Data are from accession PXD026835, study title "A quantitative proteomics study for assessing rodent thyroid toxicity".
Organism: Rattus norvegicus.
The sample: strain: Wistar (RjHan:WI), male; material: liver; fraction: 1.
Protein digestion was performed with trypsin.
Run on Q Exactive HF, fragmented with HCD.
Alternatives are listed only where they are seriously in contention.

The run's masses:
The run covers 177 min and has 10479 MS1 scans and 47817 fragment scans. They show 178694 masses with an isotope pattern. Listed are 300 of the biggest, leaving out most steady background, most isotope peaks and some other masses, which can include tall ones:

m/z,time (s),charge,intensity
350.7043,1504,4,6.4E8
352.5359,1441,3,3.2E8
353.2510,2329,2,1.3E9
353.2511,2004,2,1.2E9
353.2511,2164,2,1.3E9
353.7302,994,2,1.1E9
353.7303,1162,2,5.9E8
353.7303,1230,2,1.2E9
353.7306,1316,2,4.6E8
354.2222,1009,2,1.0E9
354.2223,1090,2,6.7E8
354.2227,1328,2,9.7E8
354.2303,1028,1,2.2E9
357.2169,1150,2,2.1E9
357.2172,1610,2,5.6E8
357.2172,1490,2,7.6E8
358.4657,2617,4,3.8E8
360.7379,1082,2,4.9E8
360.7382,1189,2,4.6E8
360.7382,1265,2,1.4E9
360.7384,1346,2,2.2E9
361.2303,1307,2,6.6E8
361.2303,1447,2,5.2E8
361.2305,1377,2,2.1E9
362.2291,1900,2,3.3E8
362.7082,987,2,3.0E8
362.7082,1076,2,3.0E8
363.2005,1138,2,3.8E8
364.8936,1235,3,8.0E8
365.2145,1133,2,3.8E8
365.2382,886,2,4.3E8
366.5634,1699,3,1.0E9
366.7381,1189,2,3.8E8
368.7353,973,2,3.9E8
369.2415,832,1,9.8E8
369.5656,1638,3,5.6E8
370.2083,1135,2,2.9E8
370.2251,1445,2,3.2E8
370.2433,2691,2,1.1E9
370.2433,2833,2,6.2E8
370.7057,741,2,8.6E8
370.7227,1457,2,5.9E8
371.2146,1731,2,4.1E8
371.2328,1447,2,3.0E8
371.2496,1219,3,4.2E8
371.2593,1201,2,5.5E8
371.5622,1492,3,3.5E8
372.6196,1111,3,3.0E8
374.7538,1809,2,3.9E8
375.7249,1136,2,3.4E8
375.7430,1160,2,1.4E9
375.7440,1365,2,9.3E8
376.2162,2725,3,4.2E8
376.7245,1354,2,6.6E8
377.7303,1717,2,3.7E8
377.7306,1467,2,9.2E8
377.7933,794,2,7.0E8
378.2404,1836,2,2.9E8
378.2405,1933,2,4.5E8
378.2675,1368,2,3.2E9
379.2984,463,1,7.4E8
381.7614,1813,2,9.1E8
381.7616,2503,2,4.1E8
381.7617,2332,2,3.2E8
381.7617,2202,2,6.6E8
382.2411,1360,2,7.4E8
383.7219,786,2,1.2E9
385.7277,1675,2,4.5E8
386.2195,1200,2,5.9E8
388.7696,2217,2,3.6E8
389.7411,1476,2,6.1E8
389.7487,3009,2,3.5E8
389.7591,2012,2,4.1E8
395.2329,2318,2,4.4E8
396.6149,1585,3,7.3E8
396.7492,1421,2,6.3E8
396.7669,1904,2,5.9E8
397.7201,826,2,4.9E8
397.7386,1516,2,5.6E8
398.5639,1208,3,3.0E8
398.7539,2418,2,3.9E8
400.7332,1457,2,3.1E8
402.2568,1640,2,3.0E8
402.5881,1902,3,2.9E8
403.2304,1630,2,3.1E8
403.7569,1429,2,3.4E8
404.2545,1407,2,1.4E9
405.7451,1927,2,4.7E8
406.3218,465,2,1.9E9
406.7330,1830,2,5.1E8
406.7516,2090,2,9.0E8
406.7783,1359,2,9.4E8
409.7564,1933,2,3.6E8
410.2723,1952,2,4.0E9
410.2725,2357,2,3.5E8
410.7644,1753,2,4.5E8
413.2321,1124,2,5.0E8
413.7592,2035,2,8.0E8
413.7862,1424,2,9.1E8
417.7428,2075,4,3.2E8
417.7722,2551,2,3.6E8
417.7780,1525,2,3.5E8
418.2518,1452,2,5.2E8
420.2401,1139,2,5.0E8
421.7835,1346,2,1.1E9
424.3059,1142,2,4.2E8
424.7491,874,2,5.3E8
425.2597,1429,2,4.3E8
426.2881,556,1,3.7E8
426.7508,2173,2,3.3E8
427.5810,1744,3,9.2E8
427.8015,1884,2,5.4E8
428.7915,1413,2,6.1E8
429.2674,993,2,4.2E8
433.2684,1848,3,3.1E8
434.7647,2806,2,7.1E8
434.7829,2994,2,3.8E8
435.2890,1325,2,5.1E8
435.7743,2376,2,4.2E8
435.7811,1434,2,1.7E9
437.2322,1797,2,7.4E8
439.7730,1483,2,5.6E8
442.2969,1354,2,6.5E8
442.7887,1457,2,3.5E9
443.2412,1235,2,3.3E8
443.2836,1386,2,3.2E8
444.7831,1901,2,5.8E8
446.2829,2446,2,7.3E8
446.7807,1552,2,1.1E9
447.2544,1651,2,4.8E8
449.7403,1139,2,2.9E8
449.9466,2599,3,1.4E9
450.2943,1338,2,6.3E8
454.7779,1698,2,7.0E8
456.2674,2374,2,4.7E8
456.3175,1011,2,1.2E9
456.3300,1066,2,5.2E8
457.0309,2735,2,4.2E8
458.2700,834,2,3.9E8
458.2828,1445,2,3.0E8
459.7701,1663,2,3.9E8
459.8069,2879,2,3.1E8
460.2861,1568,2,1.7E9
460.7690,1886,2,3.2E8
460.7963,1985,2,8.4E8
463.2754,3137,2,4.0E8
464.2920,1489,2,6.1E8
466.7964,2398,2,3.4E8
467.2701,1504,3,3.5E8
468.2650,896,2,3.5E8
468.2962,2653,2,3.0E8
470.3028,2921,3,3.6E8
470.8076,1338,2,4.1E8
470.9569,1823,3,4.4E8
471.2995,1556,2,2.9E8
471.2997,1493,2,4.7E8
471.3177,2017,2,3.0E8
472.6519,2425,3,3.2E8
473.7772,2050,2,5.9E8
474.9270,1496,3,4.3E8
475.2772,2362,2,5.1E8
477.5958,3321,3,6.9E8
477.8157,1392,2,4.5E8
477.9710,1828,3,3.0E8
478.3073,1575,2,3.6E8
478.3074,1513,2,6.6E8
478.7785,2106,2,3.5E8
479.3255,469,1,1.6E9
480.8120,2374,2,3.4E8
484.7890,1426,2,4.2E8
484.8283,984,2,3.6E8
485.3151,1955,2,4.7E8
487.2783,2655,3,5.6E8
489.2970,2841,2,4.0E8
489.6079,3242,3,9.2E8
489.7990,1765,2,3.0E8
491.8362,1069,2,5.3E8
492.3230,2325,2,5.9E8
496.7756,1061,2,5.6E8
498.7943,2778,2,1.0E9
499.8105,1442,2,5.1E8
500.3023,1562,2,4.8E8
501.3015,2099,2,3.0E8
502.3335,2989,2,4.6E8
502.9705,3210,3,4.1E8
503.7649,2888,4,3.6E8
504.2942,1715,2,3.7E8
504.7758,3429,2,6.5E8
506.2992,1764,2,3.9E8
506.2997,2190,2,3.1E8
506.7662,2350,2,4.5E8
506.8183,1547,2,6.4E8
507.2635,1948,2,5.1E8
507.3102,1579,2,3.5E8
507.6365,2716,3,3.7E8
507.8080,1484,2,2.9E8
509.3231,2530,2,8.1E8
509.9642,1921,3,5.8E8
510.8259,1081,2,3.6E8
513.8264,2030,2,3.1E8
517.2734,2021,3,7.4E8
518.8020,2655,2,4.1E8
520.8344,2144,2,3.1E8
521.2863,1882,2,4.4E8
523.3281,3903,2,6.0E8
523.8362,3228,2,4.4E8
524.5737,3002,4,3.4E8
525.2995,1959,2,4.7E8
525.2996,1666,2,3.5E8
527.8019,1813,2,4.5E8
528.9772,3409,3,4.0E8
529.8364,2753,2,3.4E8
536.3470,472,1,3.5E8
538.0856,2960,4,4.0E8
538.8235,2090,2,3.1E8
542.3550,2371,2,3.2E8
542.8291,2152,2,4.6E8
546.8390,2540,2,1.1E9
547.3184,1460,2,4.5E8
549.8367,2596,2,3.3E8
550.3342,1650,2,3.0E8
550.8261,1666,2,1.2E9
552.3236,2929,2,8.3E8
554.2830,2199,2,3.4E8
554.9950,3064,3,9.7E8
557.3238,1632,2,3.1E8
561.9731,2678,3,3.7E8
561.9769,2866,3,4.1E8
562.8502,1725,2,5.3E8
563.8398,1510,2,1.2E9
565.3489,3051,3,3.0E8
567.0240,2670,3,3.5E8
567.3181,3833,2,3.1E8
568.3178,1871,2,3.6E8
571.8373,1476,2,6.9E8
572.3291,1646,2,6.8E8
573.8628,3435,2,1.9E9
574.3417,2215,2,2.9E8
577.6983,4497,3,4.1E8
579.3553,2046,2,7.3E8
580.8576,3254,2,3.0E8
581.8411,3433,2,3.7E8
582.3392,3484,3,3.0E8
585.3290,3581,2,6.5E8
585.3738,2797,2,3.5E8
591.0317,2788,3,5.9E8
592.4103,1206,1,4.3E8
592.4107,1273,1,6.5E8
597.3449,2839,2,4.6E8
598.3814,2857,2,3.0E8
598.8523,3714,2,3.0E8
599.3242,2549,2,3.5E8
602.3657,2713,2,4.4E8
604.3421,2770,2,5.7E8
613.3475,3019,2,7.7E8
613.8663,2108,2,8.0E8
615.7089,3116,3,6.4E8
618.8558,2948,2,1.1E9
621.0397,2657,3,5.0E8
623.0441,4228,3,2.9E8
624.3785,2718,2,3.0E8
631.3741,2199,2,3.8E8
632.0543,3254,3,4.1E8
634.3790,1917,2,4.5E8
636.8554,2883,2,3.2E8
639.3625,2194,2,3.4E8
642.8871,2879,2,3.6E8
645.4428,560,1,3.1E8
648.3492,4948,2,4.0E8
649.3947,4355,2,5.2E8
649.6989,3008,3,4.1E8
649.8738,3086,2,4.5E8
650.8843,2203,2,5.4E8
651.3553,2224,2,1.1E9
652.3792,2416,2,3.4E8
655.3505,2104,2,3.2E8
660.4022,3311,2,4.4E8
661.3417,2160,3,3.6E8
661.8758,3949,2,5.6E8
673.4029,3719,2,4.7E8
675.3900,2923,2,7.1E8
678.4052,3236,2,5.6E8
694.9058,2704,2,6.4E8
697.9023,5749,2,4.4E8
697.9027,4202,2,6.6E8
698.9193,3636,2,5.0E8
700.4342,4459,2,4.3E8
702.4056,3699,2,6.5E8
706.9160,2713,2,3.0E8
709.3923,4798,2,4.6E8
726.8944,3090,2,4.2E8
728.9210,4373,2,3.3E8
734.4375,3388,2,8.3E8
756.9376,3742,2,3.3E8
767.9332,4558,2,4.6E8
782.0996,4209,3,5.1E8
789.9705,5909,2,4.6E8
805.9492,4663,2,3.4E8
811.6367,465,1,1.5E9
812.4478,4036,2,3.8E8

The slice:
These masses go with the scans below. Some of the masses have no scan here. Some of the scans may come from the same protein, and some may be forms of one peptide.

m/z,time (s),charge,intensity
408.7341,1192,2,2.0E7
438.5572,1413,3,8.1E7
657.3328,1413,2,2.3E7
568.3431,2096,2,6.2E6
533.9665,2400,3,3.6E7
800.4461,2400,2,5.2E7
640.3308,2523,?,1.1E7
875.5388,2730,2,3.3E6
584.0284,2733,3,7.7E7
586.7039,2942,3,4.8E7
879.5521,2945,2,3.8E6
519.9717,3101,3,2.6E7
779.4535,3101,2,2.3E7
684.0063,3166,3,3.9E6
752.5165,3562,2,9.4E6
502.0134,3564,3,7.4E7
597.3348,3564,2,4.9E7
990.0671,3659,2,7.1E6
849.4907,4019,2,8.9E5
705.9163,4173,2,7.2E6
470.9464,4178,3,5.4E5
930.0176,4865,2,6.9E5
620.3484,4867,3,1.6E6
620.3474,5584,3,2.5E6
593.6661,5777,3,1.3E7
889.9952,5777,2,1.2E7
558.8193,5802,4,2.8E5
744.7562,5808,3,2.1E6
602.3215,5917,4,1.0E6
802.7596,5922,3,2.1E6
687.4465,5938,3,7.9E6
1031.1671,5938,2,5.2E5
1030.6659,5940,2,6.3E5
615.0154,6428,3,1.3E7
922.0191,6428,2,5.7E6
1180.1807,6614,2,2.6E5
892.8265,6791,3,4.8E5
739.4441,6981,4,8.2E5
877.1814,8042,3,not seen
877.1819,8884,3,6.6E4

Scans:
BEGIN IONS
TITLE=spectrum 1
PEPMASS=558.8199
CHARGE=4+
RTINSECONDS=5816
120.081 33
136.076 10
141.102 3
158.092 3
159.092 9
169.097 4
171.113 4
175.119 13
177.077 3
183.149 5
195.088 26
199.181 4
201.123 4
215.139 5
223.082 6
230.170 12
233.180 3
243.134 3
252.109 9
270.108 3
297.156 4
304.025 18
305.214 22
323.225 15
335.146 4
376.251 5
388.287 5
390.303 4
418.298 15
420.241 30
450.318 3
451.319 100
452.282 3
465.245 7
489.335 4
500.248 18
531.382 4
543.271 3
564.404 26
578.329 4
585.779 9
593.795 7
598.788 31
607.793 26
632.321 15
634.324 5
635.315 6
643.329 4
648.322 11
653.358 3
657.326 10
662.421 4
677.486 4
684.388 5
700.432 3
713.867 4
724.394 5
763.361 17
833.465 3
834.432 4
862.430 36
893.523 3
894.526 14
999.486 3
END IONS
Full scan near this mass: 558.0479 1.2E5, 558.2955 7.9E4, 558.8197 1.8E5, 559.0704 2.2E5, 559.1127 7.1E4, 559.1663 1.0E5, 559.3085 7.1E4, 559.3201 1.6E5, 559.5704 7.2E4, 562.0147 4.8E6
Ranked matches:
1. [+304.2071]-DPDMVHNTVLELIK[+304.2071], very high
Source protein: 2,4-dienoyl-CoA reductase [(3E)-enoyl-CoA-producing], mitochondrial (Decr1, Q64591)
Peak labels: 451.319 y1, 862.430 b5, 598.788 b8-H2O++, 420.241 b1, 607.793 b8++, 564.404 y2, 305.214 cleaved tag, 500.248 b6++, 763.361 b4, 632.321 b3, 648.322 b9-H2O++, 657.326 b9++, 252.109 int HN, 215.139 int LE-CO, 677.486 y3, 834.432 a5, 201.123 int TV, 713.867 b10++, 999.486 b6, 243.134 int LE

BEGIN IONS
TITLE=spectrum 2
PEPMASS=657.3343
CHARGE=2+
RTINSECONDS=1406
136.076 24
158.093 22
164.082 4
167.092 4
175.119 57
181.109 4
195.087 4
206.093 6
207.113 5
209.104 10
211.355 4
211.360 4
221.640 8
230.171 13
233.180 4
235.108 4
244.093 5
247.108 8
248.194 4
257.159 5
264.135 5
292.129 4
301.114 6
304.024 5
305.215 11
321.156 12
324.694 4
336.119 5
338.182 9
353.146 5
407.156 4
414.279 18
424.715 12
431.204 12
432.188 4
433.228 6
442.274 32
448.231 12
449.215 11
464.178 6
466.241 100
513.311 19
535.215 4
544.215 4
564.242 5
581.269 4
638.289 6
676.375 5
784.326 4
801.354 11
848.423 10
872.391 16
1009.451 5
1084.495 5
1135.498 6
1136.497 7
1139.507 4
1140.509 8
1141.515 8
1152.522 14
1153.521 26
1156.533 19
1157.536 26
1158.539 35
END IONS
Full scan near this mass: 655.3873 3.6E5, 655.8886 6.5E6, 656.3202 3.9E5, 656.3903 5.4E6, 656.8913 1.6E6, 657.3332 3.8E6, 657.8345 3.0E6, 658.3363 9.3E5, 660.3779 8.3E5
Ranked matches:
1. [+304.2071]-HAYGDQYR, very high
Source protein: Isocitrate dehydrogenase [NADP] cytoplasmic (Idh1, P41562)
Peak labels: 466.241 y3, 175.119 y1, 442.274 b1, 136.076 immonium Y, 158.093 y1-NH3, 513.311 b2, 414.279 a1, 872.391 y7, 448.231 y3-H2O, 321.156 y2-NH3, 424.715 b5++, 305.215 cleaved tag, 801.354 y6, 449.215 y3-NH3, 848.423 b5, 338.182 y2, 638.289 y5, 464.178 int YGDQ, 301.114 int GDQ, 207.113 int AY-CO, 564.242 y4-NH3, 336.119 int YGD, 244.093 int DQ, 264.135 int QY-CO, 676.375 b3, 235.108 int AY, 292.129 int QY, 407.156 int DQY, 581.269 y4, 784.326 y6-NH3

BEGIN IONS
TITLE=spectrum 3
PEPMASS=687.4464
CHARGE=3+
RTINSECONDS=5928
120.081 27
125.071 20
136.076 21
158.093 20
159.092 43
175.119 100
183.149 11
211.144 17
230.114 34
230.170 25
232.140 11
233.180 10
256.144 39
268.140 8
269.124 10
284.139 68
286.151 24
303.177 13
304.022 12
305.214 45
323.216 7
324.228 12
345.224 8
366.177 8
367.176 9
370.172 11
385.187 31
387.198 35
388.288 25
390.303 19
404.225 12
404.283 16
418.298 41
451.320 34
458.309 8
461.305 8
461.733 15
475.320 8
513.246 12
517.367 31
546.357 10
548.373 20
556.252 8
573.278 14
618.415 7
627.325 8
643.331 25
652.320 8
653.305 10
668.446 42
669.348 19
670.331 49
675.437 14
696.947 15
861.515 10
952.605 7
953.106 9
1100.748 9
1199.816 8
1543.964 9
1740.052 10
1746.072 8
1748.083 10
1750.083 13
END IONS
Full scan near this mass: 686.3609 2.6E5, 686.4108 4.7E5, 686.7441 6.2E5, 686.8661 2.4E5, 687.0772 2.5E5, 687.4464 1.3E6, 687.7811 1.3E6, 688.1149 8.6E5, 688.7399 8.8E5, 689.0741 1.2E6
Ranked matches:
1. [+304.2071]-LVTGWVK[+304.2071]PIIIGR, very high
Source protein: Isocitrate dehydrogenase [NADP] cytoplasmic (Idh1, P41562)
Peak labels: 175.119 y1, 305.214 cleaved tag, 159.092 immonium W, 668.446 y6, 418.298 b1, 517.367 b2, 158.093 y1-NH3, 390.303 a1, 696.947 b7++, 675.437 b4, 324.228 int PII, 232.140 y2, 861.515 b5, 1543.964 y11, 1100.748 y7, 458.309 y4, 1199.816 y8, 345.224 y3, 618.415 b3

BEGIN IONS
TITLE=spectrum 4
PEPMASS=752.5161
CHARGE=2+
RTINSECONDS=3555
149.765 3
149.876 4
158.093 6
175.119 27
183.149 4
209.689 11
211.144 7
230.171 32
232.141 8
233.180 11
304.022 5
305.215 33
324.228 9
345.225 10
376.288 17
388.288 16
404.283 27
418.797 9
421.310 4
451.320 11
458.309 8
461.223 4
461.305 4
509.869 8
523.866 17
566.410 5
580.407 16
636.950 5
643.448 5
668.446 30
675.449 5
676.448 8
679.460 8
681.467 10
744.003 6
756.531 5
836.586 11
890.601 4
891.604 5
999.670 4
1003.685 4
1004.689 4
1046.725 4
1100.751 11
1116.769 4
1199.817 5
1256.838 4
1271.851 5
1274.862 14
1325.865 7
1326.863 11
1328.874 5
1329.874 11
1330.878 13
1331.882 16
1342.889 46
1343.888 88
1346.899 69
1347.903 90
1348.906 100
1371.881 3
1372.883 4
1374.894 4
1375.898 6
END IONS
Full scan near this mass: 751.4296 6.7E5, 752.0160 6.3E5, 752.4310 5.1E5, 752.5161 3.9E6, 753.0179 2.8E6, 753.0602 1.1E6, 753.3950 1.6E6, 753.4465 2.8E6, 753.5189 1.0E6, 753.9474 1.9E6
Relative to scan 3, this peptide measures about 556.30 Da lighter. Shared peaks include that scan's y1, y2, y3, y4, y6 and y7.
Ranked matches:
1. [+304.2071]-VK[+304.2071]PIIIGR, very high
Source protein: Isocitrate dehydrogenase [NADP] cytoplasmic (Idh1, P41562)
Peak labels: 305.215 cleaved tag, 668.446 y6, 175.119 y1, 404.283 b1, 376.288 a1, 523.866 b4++, 580.407 b5++, 1100.751 y7, 836.586 b2, 345.225 y3, 324.228 int PII, 232.141 y2, 458.309 y4, 744.003 precursor-NH3++, 158.093 y1-NH3, 756.531 int K[+304.2071]PII, 643.448 int K[+304.2071]PI, 636.950 b6++, 1046.725 b4

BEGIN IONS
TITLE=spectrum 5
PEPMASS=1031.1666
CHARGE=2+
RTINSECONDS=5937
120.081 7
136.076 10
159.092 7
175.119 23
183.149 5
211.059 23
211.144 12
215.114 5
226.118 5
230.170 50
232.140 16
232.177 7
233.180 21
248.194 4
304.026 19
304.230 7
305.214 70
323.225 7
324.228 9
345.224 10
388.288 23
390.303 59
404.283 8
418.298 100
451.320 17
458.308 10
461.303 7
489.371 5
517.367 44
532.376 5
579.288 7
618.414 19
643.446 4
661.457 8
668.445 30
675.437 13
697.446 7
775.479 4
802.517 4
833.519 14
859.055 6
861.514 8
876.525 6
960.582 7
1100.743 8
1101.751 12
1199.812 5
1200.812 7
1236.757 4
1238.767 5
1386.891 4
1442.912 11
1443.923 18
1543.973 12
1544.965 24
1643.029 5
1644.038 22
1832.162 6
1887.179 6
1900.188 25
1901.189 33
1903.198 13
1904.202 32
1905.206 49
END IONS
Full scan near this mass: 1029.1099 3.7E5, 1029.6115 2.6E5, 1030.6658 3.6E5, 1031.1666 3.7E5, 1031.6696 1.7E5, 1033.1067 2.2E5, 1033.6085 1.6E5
Ranked matches:
1. [+304.2071]-LVTGWVK[+304.2071]PIIIGR isolated at M+1, very high
Source protein: Isocitrate dehydrogenase [NADP] cytoplasmic (Idh1, P41562)
Peak labels: 418.298 b1, 305.214 cleaved tag, 390.303 a1, 517.367 b2, 668.445 y6, 1544.965 y11 13C, 175.119 y1, 1644.038 y12 13C, 618.414 b3, 1443.923 y10 13C, 232.140 y2, 833.519 a5, 675.437 b4, 1543.973 y11, 1101.751 y7 13C, 1442.912 y10, 345.224 y3, 458.308 y4, 324.228 int PII, 861.514 b5, 1100.743 y7, 159.092 immonium W, 1200.812 y8 13C, 960.582 b6, 489.371 a2, 215.114 y2-NH3, 1643.029 y12, 1199.812 y8, 643.446 int K[+304.2071]PI, 775.479 int GWVK[+304.2071]

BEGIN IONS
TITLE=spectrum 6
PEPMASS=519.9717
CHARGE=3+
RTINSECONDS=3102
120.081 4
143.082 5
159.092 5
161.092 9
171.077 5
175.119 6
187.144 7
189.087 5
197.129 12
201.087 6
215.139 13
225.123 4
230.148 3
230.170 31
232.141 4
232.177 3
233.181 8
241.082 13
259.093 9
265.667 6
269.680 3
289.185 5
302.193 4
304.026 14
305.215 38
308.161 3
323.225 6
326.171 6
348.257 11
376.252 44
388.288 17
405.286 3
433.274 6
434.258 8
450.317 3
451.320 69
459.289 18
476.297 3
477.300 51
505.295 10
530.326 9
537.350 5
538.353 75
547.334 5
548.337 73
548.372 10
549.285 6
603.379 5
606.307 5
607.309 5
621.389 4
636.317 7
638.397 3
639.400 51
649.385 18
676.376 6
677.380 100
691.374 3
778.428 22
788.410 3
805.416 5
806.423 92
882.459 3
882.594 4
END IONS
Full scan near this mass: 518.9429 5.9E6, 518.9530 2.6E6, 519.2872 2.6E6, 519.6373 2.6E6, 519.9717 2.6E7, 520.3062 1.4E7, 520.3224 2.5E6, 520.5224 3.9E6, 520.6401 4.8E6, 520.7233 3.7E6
Ranked matches:
1. [+304.2071]-ATAEEITSK[+304.2071], very high
Source protein: 2,4-dienoyl-CoA reductase [(3E)-enoyl-CoA-producing], mitochondrial (Decr1, Q64591)
Peak labels: 677.380 b4, 806.423 b5, 538.353 y2, 548.337 b3, 451.320 y1, 639.400 y3, 477.300 b2, 376.252 b1, 305.215 cleaved tag, 778.428 a5, 459.289 b2-H2O, 649.385 a4, 215.139 int IT, 241.082 int EE-H2O, 197.129 int IT-H2O, 348.257 a1, 161.092 int TS-CO, 530.326 b3-H2O, 259.093 int EE, 187.144 int IT-CO, 201.087 int AE, 171.077 int TS-H2O, 189.087 int TS, 621.389 y3-H2O, 788.410 b5-H2O, 269.680 y2++

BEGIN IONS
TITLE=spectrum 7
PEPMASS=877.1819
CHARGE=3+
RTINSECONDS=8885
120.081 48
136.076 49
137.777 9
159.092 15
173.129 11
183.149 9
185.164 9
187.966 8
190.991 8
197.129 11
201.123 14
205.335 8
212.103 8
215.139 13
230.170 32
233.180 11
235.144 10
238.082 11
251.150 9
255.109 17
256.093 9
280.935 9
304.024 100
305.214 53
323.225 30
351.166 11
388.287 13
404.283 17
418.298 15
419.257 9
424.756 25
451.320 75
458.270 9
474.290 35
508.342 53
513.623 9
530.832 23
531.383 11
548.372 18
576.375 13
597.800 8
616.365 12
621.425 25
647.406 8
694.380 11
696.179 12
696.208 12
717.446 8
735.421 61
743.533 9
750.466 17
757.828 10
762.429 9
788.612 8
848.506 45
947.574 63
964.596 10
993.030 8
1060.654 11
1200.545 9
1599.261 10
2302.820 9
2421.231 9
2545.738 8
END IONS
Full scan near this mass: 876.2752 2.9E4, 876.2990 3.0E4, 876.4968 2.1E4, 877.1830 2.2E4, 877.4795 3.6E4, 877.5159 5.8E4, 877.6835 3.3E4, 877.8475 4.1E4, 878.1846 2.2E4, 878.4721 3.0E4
Ranked matches:
1. [+304.2071]-TITDIVLNGTAYVTIEIGK[+304.2071], very high
Source protein: 2,4-dienoyl-CoA reductase [(3E)-enoyl-CoA-producing], mitochondrial (Decr1, Q64591)
Peak labels: 451.320 y1, 947.574 b6, 735.421 b4, 508.342 y2, 305.214 cleaved tag, 136.076 immonium Y, 848.506 b5, 474.290 y6-NH3++, 621.425 y3, 750.466 y4, 1060.654 b7, 964.596 y6

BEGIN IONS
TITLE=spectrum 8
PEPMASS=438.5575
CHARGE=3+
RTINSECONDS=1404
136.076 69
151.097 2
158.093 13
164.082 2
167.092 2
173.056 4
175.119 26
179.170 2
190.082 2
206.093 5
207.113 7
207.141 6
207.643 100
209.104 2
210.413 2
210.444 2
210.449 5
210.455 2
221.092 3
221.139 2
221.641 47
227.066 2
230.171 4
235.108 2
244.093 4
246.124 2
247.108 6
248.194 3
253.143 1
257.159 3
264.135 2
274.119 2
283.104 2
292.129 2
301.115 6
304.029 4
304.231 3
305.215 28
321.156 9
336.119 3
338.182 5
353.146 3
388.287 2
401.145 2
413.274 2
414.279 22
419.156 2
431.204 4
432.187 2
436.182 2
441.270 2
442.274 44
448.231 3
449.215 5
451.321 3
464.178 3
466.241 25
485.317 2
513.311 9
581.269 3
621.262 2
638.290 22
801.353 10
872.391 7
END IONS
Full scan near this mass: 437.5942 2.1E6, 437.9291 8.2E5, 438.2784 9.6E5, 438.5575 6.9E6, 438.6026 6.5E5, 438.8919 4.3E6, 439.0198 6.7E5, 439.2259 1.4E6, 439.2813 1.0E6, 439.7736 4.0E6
Same neutral mass as scan 2, at another charge and at about the same time. The peaks in common include that scan's b2, y1, y2, y3, y4, y5, y6 and y7.
Ranked matches:
1. [+304.2071]-HAYGDQYR, very high
Source protein: Isocitrate dehydrogenase [NADP] cytoplasmic (Idh1, P41562)
Peak labels: 136.076 immonium Y, 221.641 b1++, 442.274 b1, 305.215 cleaved tag, 175.119 y1, 466.241 y3, 414.279 a1, 638.290 y5, 158.093 y1-NH3, 801.353 y6, 321.156 y2-NH3, 513.311 b2, 207.113 int AY-CO, 872.391 y7, 301.115 int GDQ, 449.215 y3-NH3, 338.182 y2, 173.056 int GD, 244.093 int DQ, 257.159 b2++, 336.119 int YGD, 221.092 int YG, 581.269 y4, 448.231 y3-H2O, 464.178 int YGDQ, 485.317 a2, 264.135 int QY-CO, 621.262 y5-NH3, 292.129 int QY, 235.108 int AY

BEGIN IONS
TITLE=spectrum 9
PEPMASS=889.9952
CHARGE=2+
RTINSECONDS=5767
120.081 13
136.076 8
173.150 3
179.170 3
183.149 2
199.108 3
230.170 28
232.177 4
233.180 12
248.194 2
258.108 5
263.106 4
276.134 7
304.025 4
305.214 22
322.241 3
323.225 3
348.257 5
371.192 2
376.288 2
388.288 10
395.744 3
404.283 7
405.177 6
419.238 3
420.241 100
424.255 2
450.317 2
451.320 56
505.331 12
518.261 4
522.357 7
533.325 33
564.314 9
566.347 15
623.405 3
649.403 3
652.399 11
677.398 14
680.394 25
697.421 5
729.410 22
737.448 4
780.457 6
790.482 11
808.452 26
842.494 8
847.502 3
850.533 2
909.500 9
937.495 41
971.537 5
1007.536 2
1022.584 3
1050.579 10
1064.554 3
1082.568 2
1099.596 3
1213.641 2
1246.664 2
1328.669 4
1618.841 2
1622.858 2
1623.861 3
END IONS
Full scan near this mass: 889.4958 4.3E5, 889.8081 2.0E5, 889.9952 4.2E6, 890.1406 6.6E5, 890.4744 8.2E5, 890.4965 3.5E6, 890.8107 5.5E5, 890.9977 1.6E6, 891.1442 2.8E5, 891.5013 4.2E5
Ranked matches:
1. [+304.2071]-DIFQEIYDK[+304.2071], very high
Source protein: Isocitrate dehydrogenase [NADP] cytoplasmic (Idh1, P41562)
Peak labels: 420.241 b1, 451.320 y1, 937.495 b5, 533.325 b2, 808.452 b4, 680.394 b3, 305.214 cleaved tag, 729.410 y3, 566.347 y2, 120.081 immonium F, 505.331 a2, 652.399 a3, 1050.579 b6, 909.500 a5, 136.076 immonium Y, 842.494 y4, 276.134 int FQ, 405.177 int FQE, 780.457 a4, 258.108 int QE, 971.537 y5, 1328.669 b8, 518.261 int IFQE, 1022.584 a6, 1099.596 y6, 1246.664 y7, 1082.568 y6-NH3, 1213.641 b7, 371.192 int QEI
Likely also present: [+304.2071]-VC[+57.0215]LIGC[+57.0215]GFTSGYGAAINTAK[+304.2071], 3+, precursor 890.14. Ions: 522.357 y2, 564.314 b2, 623.405 y3, 677.398 b3, 737.448 y4, 790.482 b4, 847.502 b5, 850.533 y5, 1007.536 b6, 1064.554 b7

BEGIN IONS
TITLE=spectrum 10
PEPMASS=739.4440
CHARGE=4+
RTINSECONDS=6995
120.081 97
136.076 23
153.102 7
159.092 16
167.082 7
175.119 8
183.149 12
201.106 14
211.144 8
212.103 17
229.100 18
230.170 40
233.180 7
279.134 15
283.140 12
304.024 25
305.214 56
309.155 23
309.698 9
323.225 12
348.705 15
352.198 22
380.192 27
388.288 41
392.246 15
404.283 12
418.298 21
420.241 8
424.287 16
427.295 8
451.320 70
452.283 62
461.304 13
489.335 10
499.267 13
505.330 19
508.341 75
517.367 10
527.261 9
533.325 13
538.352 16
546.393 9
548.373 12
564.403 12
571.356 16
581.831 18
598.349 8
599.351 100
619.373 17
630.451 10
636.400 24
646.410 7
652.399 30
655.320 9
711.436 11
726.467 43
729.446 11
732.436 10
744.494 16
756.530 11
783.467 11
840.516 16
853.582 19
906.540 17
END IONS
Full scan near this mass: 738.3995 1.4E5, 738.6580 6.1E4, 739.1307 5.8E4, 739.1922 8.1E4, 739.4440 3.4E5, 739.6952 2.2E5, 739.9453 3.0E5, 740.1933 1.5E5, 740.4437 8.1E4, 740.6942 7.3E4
Ranked matches:
1. [+304.2071]-FFPPILK[+304.2071]PMLPPNAFQGK[+304.2071], very high
Source protein: 2,4-dienoyl-CoA reductase [(3E)-enoyl-CoA-producing], mitochondrial (Decr1, Q64591)
Peak labels: 599.351 b2, 120.081 immonium F, 508.341 y2, 451.320 y1, 452.283 b1, 305.214 cleaved tag, 726.467 b7++, 380.192 int PPNA, 636.400 y3, 309.155 int PPN, 853.582 int PPILK[+304.2071], 581.831 y8++, 229.100 int PM, 906.540 b5, 619.373 y3-NH3, 212.103 int PN, 424.287 a1, 840.516 b9++, 571.356 a2, 201.106 int PM-CO, 183.149 int PI-CO, 283.140 int PNA, 756.530 int PILK[+304.2071], 783.467 y4, 527.261 int PPNAF, 546.393 int LK[+304.2071], 655.320 int PPNAFQ, 211.144 int PI

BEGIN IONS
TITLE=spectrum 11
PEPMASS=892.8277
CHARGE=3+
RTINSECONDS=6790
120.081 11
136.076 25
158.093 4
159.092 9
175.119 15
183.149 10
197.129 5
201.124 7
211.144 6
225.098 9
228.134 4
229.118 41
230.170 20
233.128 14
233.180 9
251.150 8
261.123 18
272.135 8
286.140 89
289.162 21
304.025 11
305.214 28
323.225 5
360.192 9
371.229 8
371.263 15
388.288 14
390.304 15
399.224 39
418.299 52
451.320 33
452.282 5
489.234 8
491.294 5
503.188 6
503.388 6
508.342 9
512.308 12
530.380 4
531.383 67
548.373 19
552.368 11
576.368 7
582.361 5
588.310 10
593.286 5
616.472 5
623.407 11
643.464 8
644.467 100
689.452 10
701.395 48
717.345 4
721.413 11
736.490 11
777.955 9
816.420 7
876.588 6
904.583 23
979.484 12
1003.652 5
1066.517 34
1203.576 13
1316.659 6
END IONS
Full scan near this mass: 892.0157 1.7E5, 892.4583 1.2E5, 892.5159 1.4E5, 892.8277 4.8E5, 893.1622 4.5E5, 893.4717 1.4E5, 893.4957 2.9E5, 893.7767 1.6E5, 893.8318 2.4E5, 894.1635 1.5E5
Ranked matches:
1. [+304.2071]-LILPYVELDLHSYDLGIENR, very high
Source protein: Isocitrate dehydrogenase [NADP] cytoplasmic (Idh1, P41562)
Peak labels: 644.467 b3, 286.140 int DLG, 531.383 b2, 418.299 b1, 701.395 y6, 229.118 int VE, 399.224 int DLGI, 1066.517 y9, 305.214 cleaved tag, 136.076 immonium Y, 904.583 b5, 289.162 y2, 261.123 int PY, 175.119 y1, 390.304 a1, 233.128 int PY-CO, 1203.576 y10, 979.484 y8, 588.310 y5, 183.149 int LP-CO, 360.192 int PYV, 225.098 int HS, 489.234 int PYVE, 272.135 y2-NH3, 251.150 int LH, 816.420 y7, 201.124 int VE-CO, 503.188 int HSYD, 1316.659 y11, 876.588 a5, 211.144 int LP, 503.388 a2, 616.472 a3, 1003.652 b6, 593.286 y10-H2O++, 717.345 int PYVELD, 158.093 y1-NH3

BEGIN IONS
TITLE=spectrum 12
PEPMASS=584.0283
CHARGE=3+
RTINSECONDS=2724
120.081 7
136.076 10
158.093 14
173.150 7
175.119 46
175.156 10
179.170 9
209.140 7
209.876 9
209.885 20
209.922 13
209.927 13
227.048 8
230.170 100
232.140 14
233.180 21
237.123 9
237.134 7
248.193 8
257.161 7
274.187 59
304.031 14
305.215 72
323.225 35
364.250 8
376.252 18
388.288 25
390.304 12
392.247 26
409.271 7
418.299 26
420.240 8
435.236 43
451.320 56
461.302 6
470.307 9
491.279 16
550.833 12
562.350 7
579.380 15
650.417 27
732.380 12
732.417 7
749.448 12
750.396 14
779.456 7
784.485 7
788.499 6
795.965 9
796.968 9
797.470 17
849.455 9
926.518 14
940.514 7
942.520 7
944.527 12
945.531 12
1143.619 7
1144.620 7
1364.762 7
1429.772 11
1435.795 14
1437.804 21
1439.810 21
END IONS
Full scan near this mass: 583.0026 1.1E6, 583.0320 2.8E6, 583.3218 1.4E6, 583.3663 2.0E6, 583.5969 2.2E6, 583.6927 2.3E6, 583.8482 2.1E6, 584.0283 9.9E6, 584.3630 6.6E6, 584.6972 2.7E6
Ranked matches:
1. [+304.2071]-SK[+304.2071]FEAQK[+304.2071], very high
Source protein: Isocitrate dehydrogenase [NADP] cytoplasmic (Idh1, P41562)
Peak labels: 305.215 cleaved tag, 451.320 y1, 650.417 y3, 392.247 b1, 579.380 y2, 550.833 b4++, 364.250 a1, 562.350 y2-NH3, 120.081 immonium F, 779.456 y4

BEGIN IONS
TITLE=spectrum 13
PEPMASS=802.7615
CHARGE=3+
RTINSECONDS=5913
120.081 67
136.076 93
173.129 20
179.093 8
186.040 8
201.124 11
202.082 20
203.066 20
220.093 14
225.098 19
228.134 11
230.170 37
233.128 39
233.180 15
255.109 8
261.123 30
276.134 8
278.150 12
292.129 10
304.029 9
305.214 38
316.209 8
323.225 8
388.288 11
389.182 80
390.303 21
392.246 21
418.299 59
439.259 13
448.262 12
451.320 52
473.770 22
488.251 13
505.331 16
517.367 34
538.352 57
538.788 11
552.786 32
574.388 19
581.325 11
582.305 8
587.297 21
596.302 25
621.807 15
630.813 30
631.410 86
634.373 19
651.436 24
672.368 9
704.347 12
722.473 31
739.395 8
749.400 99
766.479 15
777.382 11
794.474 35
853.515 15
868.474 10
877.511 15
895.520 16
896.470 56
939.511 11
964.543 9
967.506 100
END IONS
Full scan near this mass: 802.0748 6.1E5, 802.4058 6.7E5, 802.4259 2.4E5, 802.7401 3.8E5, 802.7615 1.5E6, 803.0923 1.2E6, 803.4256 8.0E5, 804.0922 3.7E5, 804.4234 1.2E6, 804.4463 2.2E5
Ranked matches:
1. [+304.2071]-SIEDFAHSSFQMALSK[+304.2071], very high
Source protein: Isocitrate dehydrogenase [NADP] cytoplasmic (Idh1, P41562)
Peak labels: 967.506 b6, 749.400 b4, 120.081 immonium F, 538.352 y2, 896.470 b5, 451.320 y1, 305.214 cleaved tag, 552.786 b7++, 722.473 y4, 630.813 b9-H2O++, 596.302 b8++, 651.436 y3, 587.297 b8-H2O++, 392.246 b1, 173.129 int LS-CO, 225.098 int HS, 634.373 b3, 505.331 b2, 853.515 y5, 704.347 b10-H2O++, 777.382 b11++, 939.511 a6, 201.124 int LS, 868.474 a5, 964.543 y6-NH3, 276.134 int FQ

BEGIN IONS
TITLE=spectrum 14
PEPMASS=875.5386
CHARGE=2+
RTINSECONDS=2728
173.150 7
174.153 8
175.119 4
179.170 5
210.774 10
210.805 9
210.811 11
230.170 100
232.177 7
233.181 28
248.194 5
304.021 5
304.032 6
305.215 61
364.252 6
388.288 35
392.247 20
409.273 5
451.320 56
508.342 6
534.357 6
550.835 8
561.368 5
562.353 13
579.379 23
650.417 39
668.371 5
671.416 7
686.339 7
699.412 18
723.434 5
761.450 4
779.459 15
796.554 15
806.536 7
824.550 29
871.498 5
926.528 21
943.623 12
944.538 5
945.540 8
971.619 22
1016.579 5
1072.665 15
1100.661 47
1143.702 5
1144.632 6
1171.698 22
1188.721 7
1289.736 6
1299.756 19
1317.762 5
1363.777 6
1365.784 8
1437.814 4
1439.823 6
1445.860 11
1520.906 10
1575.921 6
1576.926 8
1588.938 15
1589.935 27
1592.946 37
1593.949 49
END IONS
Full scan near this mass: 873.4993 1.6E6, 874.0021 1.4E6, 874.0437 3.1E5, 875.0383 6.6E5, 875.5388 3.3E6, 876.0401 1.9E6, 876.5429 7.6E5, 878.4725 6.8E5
The same neutral mass as scan 12, at another charge and at about the same time. The peaks in common include scan 12's b1, b4++, y1, y2, y3 and y4.
Ranked matches:
1. [+304.2071]-SK[+304.2071]FEAQK[+304.2071], very high
Source protein: Isocitrate dehydrogenase [NADP] cytoplasmic (Idh1, P41562)
Peak labels: 305.215 cleaved tag, 451.320 y1, 1100.661 b4, 650.417 y3, 824.550 b2, 579.379 y2, 971.619 b3, 1171.698 b5, 926.528 y5, 392.247 b1, 1299.756 b6, 796.554 a2, 779.459 y4, 1072.665 a4, 562.353 y2-NH3, 943.623 a3, 550.835 b4++, 806.536 b2-H2O, 364.252 a1, 561.368 y2-H2O, 1143.702 a5, 761.450 y4-H2O

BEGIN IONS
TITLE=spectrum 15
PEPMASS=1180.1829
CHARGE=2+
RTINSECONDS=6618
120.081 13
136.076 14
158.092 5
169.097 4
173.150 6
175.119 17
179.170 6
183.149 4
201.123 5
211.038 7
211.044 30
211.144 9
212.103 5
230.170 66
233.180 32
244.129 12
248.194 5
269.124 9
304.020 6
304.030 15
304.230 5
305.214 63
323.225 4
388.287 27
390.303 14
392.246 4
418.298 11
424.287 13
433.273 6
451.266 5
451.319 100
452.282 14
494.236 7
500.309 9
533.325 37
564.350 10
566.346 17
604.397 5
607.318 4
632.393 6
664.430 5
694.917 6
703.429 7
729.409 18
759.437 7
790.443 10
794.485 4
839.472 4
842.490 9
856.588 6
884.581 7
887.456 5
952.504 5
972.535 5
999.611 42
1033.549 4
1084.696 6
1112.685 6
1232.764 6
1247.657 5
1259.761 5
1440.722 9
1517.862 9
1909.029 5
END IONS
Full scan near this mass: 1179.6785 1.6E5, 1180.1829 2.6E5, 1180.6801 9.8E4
Ranked matches:
1. [+304.2071]-FK[+304.2071]DIFQEIYDK[+304.2071] isolated at M+1, moderate
2. [+304.2071]-FK[+304.2071]DIFQ[+0.9840]EIYDK[+304.2071], very low
Source protein: Isocitrate dehydrogenase [NADP] cytoplasmic (Idh1, P41562)
Peak labels under the best match: 451.319 y1, 305.214 cleaved tag, 999.611 b3, 729.409 y3, 566.346 y2, 452.282 b1, 136.076 immonium Y, 120.081 immonium F, 424.287 a1, 842.490 y4, 884.581 b2, 856.588 a2, 1112.685 b4, 1084.696 a4, 1259.761 b5

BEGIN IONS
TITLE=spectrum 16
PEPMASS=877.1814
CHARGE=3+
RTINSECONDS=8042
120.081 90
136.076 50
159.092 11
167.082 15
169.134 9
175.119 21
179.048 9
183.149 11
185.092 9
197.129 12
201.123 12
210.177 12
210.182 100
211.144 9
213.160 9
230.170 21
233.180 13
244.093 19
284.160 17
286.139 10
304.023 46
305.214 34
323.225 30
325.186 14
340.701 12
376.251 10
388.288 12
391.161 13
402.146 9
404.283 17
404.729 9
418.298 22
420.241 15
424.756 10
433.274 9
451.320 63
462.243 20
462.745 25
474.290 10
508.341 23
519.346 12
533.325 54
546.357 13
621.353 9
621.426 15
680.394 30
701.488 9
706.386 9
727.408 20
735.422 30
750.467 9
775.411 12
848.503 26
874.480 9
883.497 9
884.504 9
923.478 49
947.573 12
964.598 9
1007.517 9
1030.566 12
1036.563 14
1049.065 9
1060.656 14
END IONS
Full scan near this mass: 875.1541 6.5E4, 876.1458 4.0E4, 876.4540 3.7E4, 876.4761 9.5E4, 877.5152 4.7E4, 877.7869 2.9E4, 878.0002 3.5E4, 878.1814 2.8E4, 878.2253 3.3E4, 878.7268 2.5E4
Same precursor as scan 7, but 14 min earlier. Recurring here: scan 7's b5, b6, b7, y1, y2, y3, y4 and y6.
Ranked matches:
1. [+304.2071]-TITDIVLNGTAYVTIEIGK[+304.2071], very high
Source protein: 2,4-dienoyl-CoA reductase [(3E)-enoyl-CoA-producing], mitochondrial (Decr1, Q64591)
Peak labels: 451.320 y1, 136.076 immonium Y, 305.214 cleaved tag, 735.422 b4, 848.503 b5, 508.341 y2, 621.426 y3, 1060.656 b7, 947.573 b6, 519.346 b2, 474.290 y6-NH3++, 750.467 y4, 964.598 y6

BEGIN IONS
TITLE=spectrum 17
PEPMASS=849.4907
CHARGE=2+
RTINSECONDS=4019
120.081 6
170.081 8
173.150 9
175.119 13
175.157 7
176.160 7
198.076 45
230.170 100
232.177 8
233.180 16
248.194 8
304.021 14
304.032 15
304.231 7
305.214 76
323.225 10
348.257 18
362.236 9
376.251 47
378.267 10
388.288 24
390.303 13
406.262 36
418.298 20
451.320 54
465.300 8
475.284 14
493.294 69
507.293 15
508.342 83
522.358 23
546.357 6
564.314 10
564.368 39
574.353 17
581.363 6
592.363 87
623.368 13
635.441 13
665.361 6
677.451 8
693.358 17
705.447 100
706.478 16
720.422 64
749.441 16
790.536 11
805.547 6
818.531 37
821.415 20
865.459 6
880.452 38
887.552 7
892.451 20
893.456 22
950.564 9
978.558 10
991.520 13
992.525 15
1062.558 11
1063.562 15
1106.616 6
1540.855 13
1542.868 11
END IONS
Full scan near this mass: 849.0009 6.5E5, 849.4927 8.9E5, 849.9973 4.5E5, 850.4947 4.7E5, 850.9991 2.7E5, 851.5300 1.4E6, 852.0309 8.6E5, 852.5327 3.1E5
Ranked matches:
1. [+304.2071]-TSVLIC[+57.0215]PDGK[+304.2071], very high
Source protein: Isocitrate dehydrogenase [NADP] cytoplasmic (Idh1, P41562)
Peak labels: 705.447 b4, 592.363 b3, 508.342 y2, 305.214 cleaved tag, 493.294 b2, 720.422 y4, 451.320 y1, 564.368 a3, 880.452 y5, 818.531 b5, 406.262 b1, 574.353 b3-H2O, 475.284 b2-H2O, 623.368 y3, 790.536 a5, 378.267 a1, 978.558 b6, 950.564 a6, 465.300 a2, 677.451 a4, 1106.616 y7

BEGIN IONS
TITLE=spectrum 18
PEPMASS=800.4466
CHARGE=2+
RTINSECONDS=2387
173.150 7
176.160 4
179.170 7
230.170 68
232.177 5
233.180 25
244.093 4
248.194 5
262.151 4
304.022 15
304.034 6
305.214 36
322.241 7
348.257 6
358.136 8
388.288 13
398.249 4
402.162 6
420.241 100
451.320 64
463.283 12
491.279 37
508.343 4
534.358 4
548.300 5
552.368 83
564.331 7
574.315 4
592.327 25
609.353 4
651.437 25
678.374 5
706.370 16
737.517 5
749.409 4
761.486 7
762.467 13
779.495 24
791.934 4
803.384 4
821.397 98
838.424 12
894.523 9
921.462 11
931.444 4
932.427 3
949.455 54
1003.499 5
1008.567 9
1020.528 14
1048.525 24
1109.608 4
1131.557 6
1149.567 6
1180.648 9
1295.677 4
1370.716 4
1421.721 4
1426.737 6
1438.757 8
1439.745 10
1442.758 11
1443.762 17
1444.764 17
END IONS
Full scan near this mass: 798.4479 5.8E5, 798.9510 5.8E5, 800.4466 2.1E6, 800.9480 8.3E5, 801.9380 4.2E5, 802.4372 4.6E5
Ranked matches:
1. [+304.2071]-DATNDQVTK[+304.2071], very high
Source protein: Isocitrate dehydrogenase [NADP] cytoplasmic (Idh1, P41562)
Peak labels: 420.241 b1, 821.397 b5, 552.368 y2, 451.320 y1, 949.455 b6, 491.279 b2, 305.214 cleaved tag, 651.437 y3, 592.327 b3, 779.495 y4, 1048.525 b7, 706.370 b4, 1020.528 a7, 762.467 y4-NH3, 463.283 a2, 921.462 a6, 894.523 y5, 1180.648 y8, 1008.567 y6, 358.136 int NDQ, 761.486 y4-H2O, 564.331 a3, 1131.557 b8-H2O, 402.162 int ATND, 1149.567 b8, 678.374 a4, 803.384 b5-H2O, 574.315 b3-H2O, 244.093 int DQ, 791.934 precursor-NH3++, 534.358 y2-H2O, 931.444 b6-H2O, 1109.608 y7, 932.427 b6-NH3

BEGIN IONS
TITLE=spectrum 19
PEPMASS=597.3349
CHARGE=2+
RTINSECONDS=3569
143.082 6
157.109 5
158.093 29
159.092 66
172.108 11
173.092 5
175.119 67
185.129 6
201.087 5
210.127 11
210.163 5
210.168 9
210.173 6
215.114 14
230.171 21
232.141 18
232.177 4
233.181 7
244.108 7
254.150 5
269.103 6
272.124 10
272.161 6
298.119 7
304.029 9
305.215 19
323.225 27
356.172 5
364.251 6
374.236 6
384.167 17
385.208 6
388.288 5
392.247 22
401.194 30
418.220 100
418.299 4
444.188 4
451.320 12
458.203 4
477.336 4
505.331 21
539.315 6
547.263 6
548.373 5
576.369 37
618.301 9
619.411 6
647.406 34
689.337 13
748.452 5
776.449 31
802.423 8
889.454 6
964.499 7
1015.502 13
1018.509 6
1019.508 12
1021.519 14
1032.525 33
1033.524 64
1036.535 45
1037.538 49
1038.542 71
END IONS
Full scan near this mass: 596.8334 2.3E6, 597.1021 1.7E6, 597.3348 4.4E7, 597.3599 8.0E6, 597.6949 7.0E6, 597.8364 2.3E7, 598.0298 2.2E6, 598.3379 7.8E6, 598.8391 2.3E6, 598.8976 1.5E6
Ranked matches:
1. [+304.2071]-SLAAEWGR, very high
Source protein: 2,4-dienoyl-CoA reductase [(3E)-enoyl-CoA-producing], mitochondrial (Decr1, Q64591)
Peak labels: 418.220 y3, 175.119 y1, 159.092 immonium W, 576.369 b3, 647.406 b4, 776.449 b5, 401.194 y3-NH3, 158.093 y1-NH3, 392.247 b1, 505.331 b2, 305.215 cleaved tag, 232.141 y2, 215.114 y2-NH3, 689.337 y6, 272.124 int AAE, 618.301 y5, 802.423 y7, 244.108 int WG, 185.129 int LA, 385.208 int LAAE, 364.251 a1, 547.263 y4, 619.411 a4, 143.082 int AA, 201.087 int AE, 548.373 a3, 173.092 int AE-CO, 157.109 y1-H2O, 748.452 a5, 458.203 int AAEW, 444.188 int AEWG, 477.336 a2

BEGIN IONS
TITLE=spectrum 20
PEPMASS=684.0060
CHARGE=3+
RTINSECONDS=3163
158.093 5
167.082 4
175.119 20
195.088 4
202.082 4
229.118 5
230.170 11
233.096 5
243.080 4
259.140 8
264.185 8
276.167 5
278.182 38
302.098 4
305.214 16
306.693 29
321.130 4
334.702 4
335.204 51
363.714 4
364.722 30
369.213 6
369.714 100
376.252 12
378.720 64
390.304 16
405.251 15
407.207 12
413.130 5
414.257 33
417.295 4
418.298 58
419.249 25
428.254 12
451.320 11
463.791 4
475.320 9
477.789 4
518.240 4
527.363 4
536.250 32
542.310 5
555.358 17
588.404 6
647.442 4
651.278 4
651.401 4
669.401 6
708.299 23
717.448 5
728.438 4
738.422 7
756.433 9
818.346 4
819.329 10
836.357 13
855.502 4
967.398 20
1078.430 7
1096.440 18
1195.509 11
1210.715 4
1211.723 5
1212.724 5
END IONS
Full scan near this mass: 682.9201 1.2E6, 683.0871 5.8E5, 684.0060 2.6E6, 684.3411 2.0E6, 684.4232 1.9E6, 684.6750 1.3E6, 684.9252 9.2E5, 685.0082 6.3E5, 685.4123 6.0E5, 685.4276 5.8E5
Ranked matches:
1. [+304.2071]-IHGGSVVEMQGDEMTR, very high
Source protein: Isocitrate dehydrogenase [NADP] cytoplasmic (Idh1, P41562)
Peak labels: 369.714 b5-H2O++, 378.720 b5++, 418.298 b1, 335.204 b4++, 278.182 b2++, 536.250 y4, 306.693 b3++, 419.249 b6-H2O++, 708.299 y6, 175.119 y1, 967.398 y8, 1096.440 y9, 555.358 b2, 305.214 cleaved tag, 390.304 a1, 836.357 y7, 428.254 b6++, 407.207 y3, 1195.509 y10, 819.329 y7-NH3, 756.433 b5, 259.140 y2-NH3, 738.422 b5-H2O, 1078.430 y9-H2O, 669.401 b4, 233.096 int MT, 542.310 b8++, 276.167 y2, 158.093 y1-NH3, 229.118 int VE, 477.789 b7++, 818.346 y7-H2O, 855.502 b6, 195.088 int HG, 651.278 y5, 518.240 y4-H2O, 527.363 a2, 302.098 int GDE, 728.438 a5, 202.082 int GGS

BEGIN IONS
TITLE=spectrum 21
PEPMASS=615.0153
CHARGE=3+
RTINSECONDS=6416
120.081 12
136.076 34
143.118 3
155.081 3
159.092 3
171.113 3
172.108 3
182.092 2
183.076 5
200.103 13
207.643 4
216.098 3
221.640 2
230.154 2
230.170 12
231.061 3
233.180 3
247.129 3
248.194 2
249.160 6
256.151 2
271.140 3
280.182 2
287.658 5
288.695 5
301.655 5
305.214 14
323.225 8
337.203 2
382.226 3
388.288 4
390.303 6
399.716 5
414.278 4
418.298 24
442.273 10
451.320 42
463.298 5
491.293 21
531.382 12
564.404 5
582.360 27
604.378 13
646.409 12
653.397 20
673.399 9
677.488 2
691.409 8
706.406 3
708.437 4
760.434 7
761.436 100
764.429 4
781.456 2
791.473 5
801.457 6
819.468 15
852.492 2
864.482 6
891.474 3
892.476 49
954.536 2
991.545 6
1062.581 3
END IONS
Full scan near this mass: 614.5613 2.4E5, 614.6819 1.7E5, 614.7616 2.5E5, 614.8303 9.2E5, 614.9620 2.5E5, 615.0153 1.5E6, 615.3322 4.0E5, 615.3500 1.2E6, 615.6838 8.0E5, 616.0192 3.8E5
Ranked matches:
1. [+304.2071]-LIDDMVAQAMK[+304.2071], very high
Source protein: Isocitrate dehydrogenase [NADP] cytoplasmic (Idh1, P41562)
Peak labels: 761.436 b4, 892.476 b5, 451.320 y1, 582.360 y2, 418.298 b1, 653.397 y3, 305.214 cleaved tag, 200.103 int AQ, 646.409 b3, 531.382 b2, 991.545 b6, 864.482 a5, 390.303 a1, 764.429 y4-NH3, 271.140 int AQA, 172.108 int AQ-CO, 143.118 int VA-CO, 171.113 int VA, 1062.581 b7, 231.061 int DD, 781.456 y4, 852.492 y5

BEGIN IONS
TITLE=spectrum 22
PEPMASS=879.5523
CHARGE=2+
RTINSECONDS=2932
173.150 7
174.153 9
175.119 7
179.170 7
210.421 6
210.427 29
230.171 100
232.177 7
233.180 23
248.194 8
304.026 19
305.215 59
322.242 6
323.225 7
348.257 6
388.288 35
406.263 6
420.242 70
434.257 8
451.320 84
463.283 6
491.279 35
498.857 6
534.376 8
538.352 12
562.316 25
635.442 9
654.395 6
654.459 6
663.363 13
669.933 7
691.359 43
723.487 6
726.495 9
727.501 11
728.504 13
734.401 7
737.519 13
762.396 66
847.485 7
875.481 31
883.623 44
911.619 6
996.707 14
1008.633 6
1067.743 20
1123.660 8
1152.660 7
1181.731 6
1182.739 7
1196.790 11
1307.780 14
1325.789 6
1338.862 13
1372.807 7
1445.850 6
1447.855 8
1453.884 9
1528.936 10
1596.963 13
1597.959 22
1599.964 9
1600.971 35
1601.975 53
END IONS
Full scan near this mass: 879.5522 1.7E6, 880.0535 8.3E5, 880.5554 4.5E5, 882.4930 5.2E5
Ranked matches:
1. [+304.2071]-DAAEAIK[+304.2071]K[+304.2071], very high
Source protein: Isocitrate dehydrogenase [NADP] cytoplasmic (Idh1, P41562)
Peak labels: 451.320 y1, 420.242 b1, 762.396 b5, 305.215 cleaved tag, 883.623 y2, 691.359 b4, 491.279 b2, 875.481 b6, 562.316 b3, 1067.743 y4, 996.707 y3, 1307.780 b7, 1338.862 y7, 663.363 a4, 1196.790 y5, 534.376 y4++, 847.485 a6, 669.933 y7++, 734.401 a5, 654.395 b7++, 463.283 a2

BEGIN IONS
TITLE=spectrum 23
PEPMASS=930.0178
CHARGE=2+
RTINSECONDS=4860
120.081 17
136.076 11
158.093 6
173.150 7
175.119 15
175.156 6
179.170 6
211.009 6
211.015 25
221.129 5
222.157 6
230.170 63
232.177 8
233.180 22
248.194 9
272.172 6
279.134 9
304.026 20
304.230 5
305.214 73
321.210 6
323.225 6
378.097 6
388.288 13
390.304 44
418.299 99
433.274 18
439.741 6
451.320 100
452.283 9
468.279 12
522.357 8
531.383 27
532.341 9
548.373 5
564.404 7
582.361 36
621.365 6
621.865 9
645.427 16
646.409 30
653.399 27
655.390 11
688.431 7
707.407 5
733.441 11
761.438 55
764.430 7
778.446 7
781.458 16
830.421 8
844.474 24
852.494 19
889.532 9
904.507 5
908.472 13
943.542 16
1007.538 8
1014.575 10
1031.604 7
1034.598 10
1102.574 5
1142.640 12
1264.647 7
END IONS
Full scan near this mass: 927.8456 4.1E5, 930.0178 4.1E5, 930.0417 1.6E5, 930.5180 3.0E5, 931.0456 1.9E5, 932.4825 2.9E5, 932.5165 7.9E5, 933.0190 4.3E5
Compared with scan 21, the neutral mass is about 16.00 Da heavier. The peaks in common include scan 21's b2, b3, b4, y1, y2, y3, y4 and y5. Shifted by that mass: that scan's b5 to 908.472, b6 to 1007.538.
Ranked matches:
1. [+304.2071]-LIDDM[+15.9949]VAQAMK[+304.2071], very high
Source protein: Isocitrate dehydrogenase [NADP] cytoplasmic (Idh1, P41562)
Peak labels: 451.320 y1, 418.299 b1, 305.214 cleaved tag, 761.438 b4, 390.304 a1, 582.361 y2, 646.409 b3, 531.383 b2, 653.399 y3, 844.474 b5-CH4SO, 852.494 y5, 943.542 b6-CH4SO, 781.458 y4, 908.472 b5, 1142.640 b8-CH4SO, 733.441 a4, 1034.598 y7-CH4SO, 1014.575 b7-CH4SO, 1007.538 b6, 1264.647 y9-CH4SO, 764.430 y4-NH3, 378.097 int DDM[+15.9949]

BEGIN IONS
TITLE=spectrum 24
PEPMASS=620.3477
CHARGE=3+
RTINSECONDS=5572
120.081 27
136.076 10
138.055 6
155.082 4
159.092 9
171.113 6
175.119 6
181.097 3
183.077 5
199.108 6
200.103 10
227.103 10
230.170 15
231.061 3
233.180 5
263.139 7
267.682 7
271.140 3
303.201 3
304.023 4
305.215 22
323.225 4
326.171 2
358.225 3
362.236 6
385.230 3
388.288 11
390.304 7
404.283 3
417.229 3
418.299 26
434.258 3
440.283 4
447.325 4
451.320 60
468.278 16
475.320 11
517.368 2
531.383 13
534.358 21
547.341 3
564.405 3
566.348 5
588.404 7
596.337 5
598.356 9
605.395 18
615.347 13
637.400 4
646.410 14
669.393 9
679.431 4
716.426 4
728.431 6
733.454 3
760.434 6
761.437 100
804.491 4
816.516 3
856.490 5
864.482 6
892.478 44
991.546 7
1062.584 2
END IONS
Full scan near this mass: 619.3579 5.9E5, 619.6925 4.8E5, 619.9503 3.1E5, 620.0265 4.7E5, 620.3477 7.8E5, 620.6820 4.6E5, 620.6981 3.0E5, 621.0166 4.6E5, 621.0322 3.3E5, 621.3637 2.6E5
Same neutral mass as scan 23, at another charge, but 12 min later. A modification may sit on another residue here, which would move the fragments between the two sites. Shared peaks include scan 23's b1, b2, b3, b4 and y1.
Ranked matches:
1. [+304.2071]-LIDDMVAQAM[+15.9949]K[+304.2071], very high
Source protein: Isocitrate dehydrogenase [NADP] cytoplasmic (Idh1, P41562)
Peak labels: 761.437 b4, 451.320 y1, 892.478 b5, 418.299 b1, 305.215 cleaved tag, 534.358 y2-CH4SO, 605.395 y3-CH4SO, 646.410 b3, 531.383 b2, 200.103 int AQ, 669.393 y3, 598.356 y2, 390.304 a1, 991.546 b6, 171.113 int VA, 864.482 a5, 804.491 y5-CH4SO, 231.061 int DD, 733.454 y4-CH4SO, 271.140 int AQA, 1062.584 b7

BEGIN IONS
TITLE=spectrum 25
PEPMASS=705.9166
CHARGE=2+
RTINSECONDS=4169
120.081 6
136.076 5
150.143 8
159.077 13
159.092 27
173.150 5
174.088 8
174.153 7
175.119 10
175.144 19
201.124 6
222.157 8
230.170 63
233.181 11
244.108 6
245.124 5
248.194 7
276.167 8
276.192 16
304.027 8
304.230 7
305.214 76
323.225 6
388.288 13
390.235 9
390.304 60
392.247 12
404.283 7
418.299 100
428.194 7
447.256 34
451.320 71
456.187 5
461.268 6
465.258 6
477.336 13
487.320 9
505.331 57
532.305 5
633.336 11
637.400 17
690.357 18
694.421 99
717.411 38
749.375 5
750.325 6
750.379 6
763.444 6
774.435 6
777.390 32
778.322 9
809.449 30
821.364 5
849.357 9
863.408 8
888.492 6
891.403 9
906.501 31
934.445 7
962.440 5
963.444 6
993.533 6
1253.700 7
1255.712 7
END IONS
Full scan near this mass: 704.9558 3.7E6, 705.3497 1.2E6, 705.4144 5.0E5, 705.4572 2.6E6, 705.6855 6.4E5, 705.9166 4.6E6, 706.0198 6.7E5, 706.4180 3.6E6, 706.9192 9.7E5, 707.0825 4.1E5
Ranked matches:
1. [+304.2071]-LSPN[+0.9840]GWK[+304.2071], very high
Source protein: 2,4-dienoyl-CoA reductase [(3E)-enoyl-CoA-producing], mitochondrial (Decr1, Q64591)
Peak labels: 418.299 b1, 694.421 y3, 305.214 cleaved tag, 451.320 y1, 390.304 a1, 505.331 b2, 717.411 b4, 906.501 y5, 809.449 y4, 159.092 immonium W, 637.400 y2, 477.336 a2, 487.320 b2-H2O, 774.435 b5, 993.533 y6, 244.108 int GW, 456.187 int PN[+0.9840]GW

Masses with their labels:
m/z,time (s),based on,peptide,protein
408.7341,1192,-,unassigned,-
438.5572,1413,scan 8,[+304.2071]-HAYGDQYR,Idh1
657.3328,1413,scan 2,[+304.2071]-HAYGDQYR,Idh1
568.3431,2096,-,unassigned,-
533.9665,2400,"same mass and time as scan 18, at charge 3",[+304.2071]-DATNDQVTK[+304.2071],Idh1
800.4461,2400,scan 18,[+304.2071]-DATNDQVTK[+304.2071],Idh1
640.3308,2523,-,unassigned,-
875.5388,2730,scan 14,[+304.2071]-SK[+304.2071]FEAQK[+304.2071],Idh1
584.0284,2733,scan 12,[+304.2071]-SK[+304.2071]FEAQK[+304.2071],Idh1
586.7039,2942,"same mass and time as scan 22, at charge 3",[+304.2071]-DAAEAIK[+304.2071]K[+304.2071],Idh1
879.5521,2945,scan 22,[+304.2071]-DAAEAIK[+304.2071]K[+304.2071],Idh1
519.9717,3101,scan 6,[+304.2071]-ATAEEITSK[+304.2071],Decr1
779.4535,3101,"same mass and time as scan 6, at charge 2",[+304.2071]-ATAEEITSK[+304.2071],Decr1
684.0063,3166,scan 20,[+304.2071]-IHGGSVVEMQGDEMTR,Idh1
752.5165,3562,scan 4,[+304.2071]-VK[+304.2071]PIIIGR,Idh1
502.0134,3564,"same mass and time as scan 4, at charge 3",[+304.2071]-VK[+304.2071]PIIIGR,Idh1
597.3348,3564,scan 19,[+304.2071]-SLAAEWGR,Decr1
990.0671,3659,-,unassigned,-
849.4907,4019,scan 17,[+304.2071]-TSVLIC[+57.0215]PDGK[+304.2071],Idh1
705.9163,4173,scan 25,[+304.2071]-LSPN[+0.9840]GWK[+304.2071],Decr1
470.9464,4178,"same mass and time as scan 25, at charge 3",[+304.2071]-LSPN[+0.9840]GWK[+304.2071],Decr1
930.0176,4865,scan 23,[+304.2071]-LIDDM[+15.9949]VAQAMK[+304.2071],Idh1
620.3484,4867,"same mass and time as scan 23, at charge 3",[+304.2071]-LIDDM[+15.9949]VAQAMK[+304.2071],Idh1
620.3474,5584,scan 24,[+304.2071]-LIDDMVAQAM[+15.9949]K[+304.2071],Idh1
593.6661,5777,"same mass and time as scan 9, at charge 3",[+304.2071]-DIFQEIYDK[+304.2071],Idh1
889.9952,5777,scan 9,[+304.2071]-DIFQEIYDK[+304.2071],Idh1
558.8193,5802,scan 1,[+304.2071]-DPDMVHNTVLELIK[+304.2071],Decr1
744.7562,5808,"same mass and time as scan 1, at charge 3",[+304.2071]-DPDMVHNTVLELIK[+304.2071],Decr1
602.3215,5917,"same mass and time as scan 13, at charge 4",[+304.2071]-SIEDFAHSSFQMALSK[+304.2071],Idh1
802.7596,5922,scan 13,[+304.2071]-SIEDFAHSSFQMALSK[+304.2071],Idh1
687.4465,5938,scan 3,[+304.2071]-LVTGWVK[+304.2071]PIIIGR,Idh1
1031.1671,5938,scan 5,[+304.2071]-LVTGWVK[+304.2071]PIIIGR isolated at M+1,Idh1
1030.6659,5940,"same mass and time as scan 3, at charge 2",[+304.2071]-LVTGWVK[+304.2071]PIIIGR,Idh1
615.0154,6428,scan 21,[+304.2071]-LIDDMVAQAMK[+304.2071],Idh1
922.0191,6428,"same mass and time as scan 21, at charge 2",[+304.2071]-LIDDMVAQAMK[+304.2071],Idh1
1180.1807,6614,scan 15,[+304.2071]-FK[+304.2071]DIFQEIYDK[+304.2071] isolated at M+1 (uncertain),Idh1
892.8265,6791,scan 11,[+304.2071]-LILPYVELDLHSYDLGIENR,Idh1
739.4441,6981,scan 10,[+304.2071]-FFPPILK[+304.2071]PMLPPNAFQGK[+304.2071],Decr1
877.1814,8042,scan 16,[+304.2071]-TITDIVLNGTAYVTIEIGK[+304.2071],Decr1
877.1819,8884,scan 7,[+304.2071]-TITDIVLNGTAYVTIEIGK[+304.2071],Decr1

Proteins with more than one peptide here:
- Scans 1, 6, 7, 10, 16, 19 and 25: 6 peptides of 2,4-dienoyl-CoA reductase [(3E)-enoyl-CoA-producing], mitochondrial (Decr1, Q64591). These scans cover residues 43-60, 98-106, 120-133, 156-181 and 223-230 of its 335 residues.
- Scans 2, 3, 4, 5, 8, 9, 11, 12, 13, 14, 15, 17, 18, 20, 21, 22, 23 and 24: 13 peptides of Isocitrate dehydrogenase [NADP] cytoplasmic (Idh1, P41562). These scans cover residues 5-20, 30-66, 120-140, 188-203, 223-233, 237-243, 250-260 and 292-301 of its 414 residues.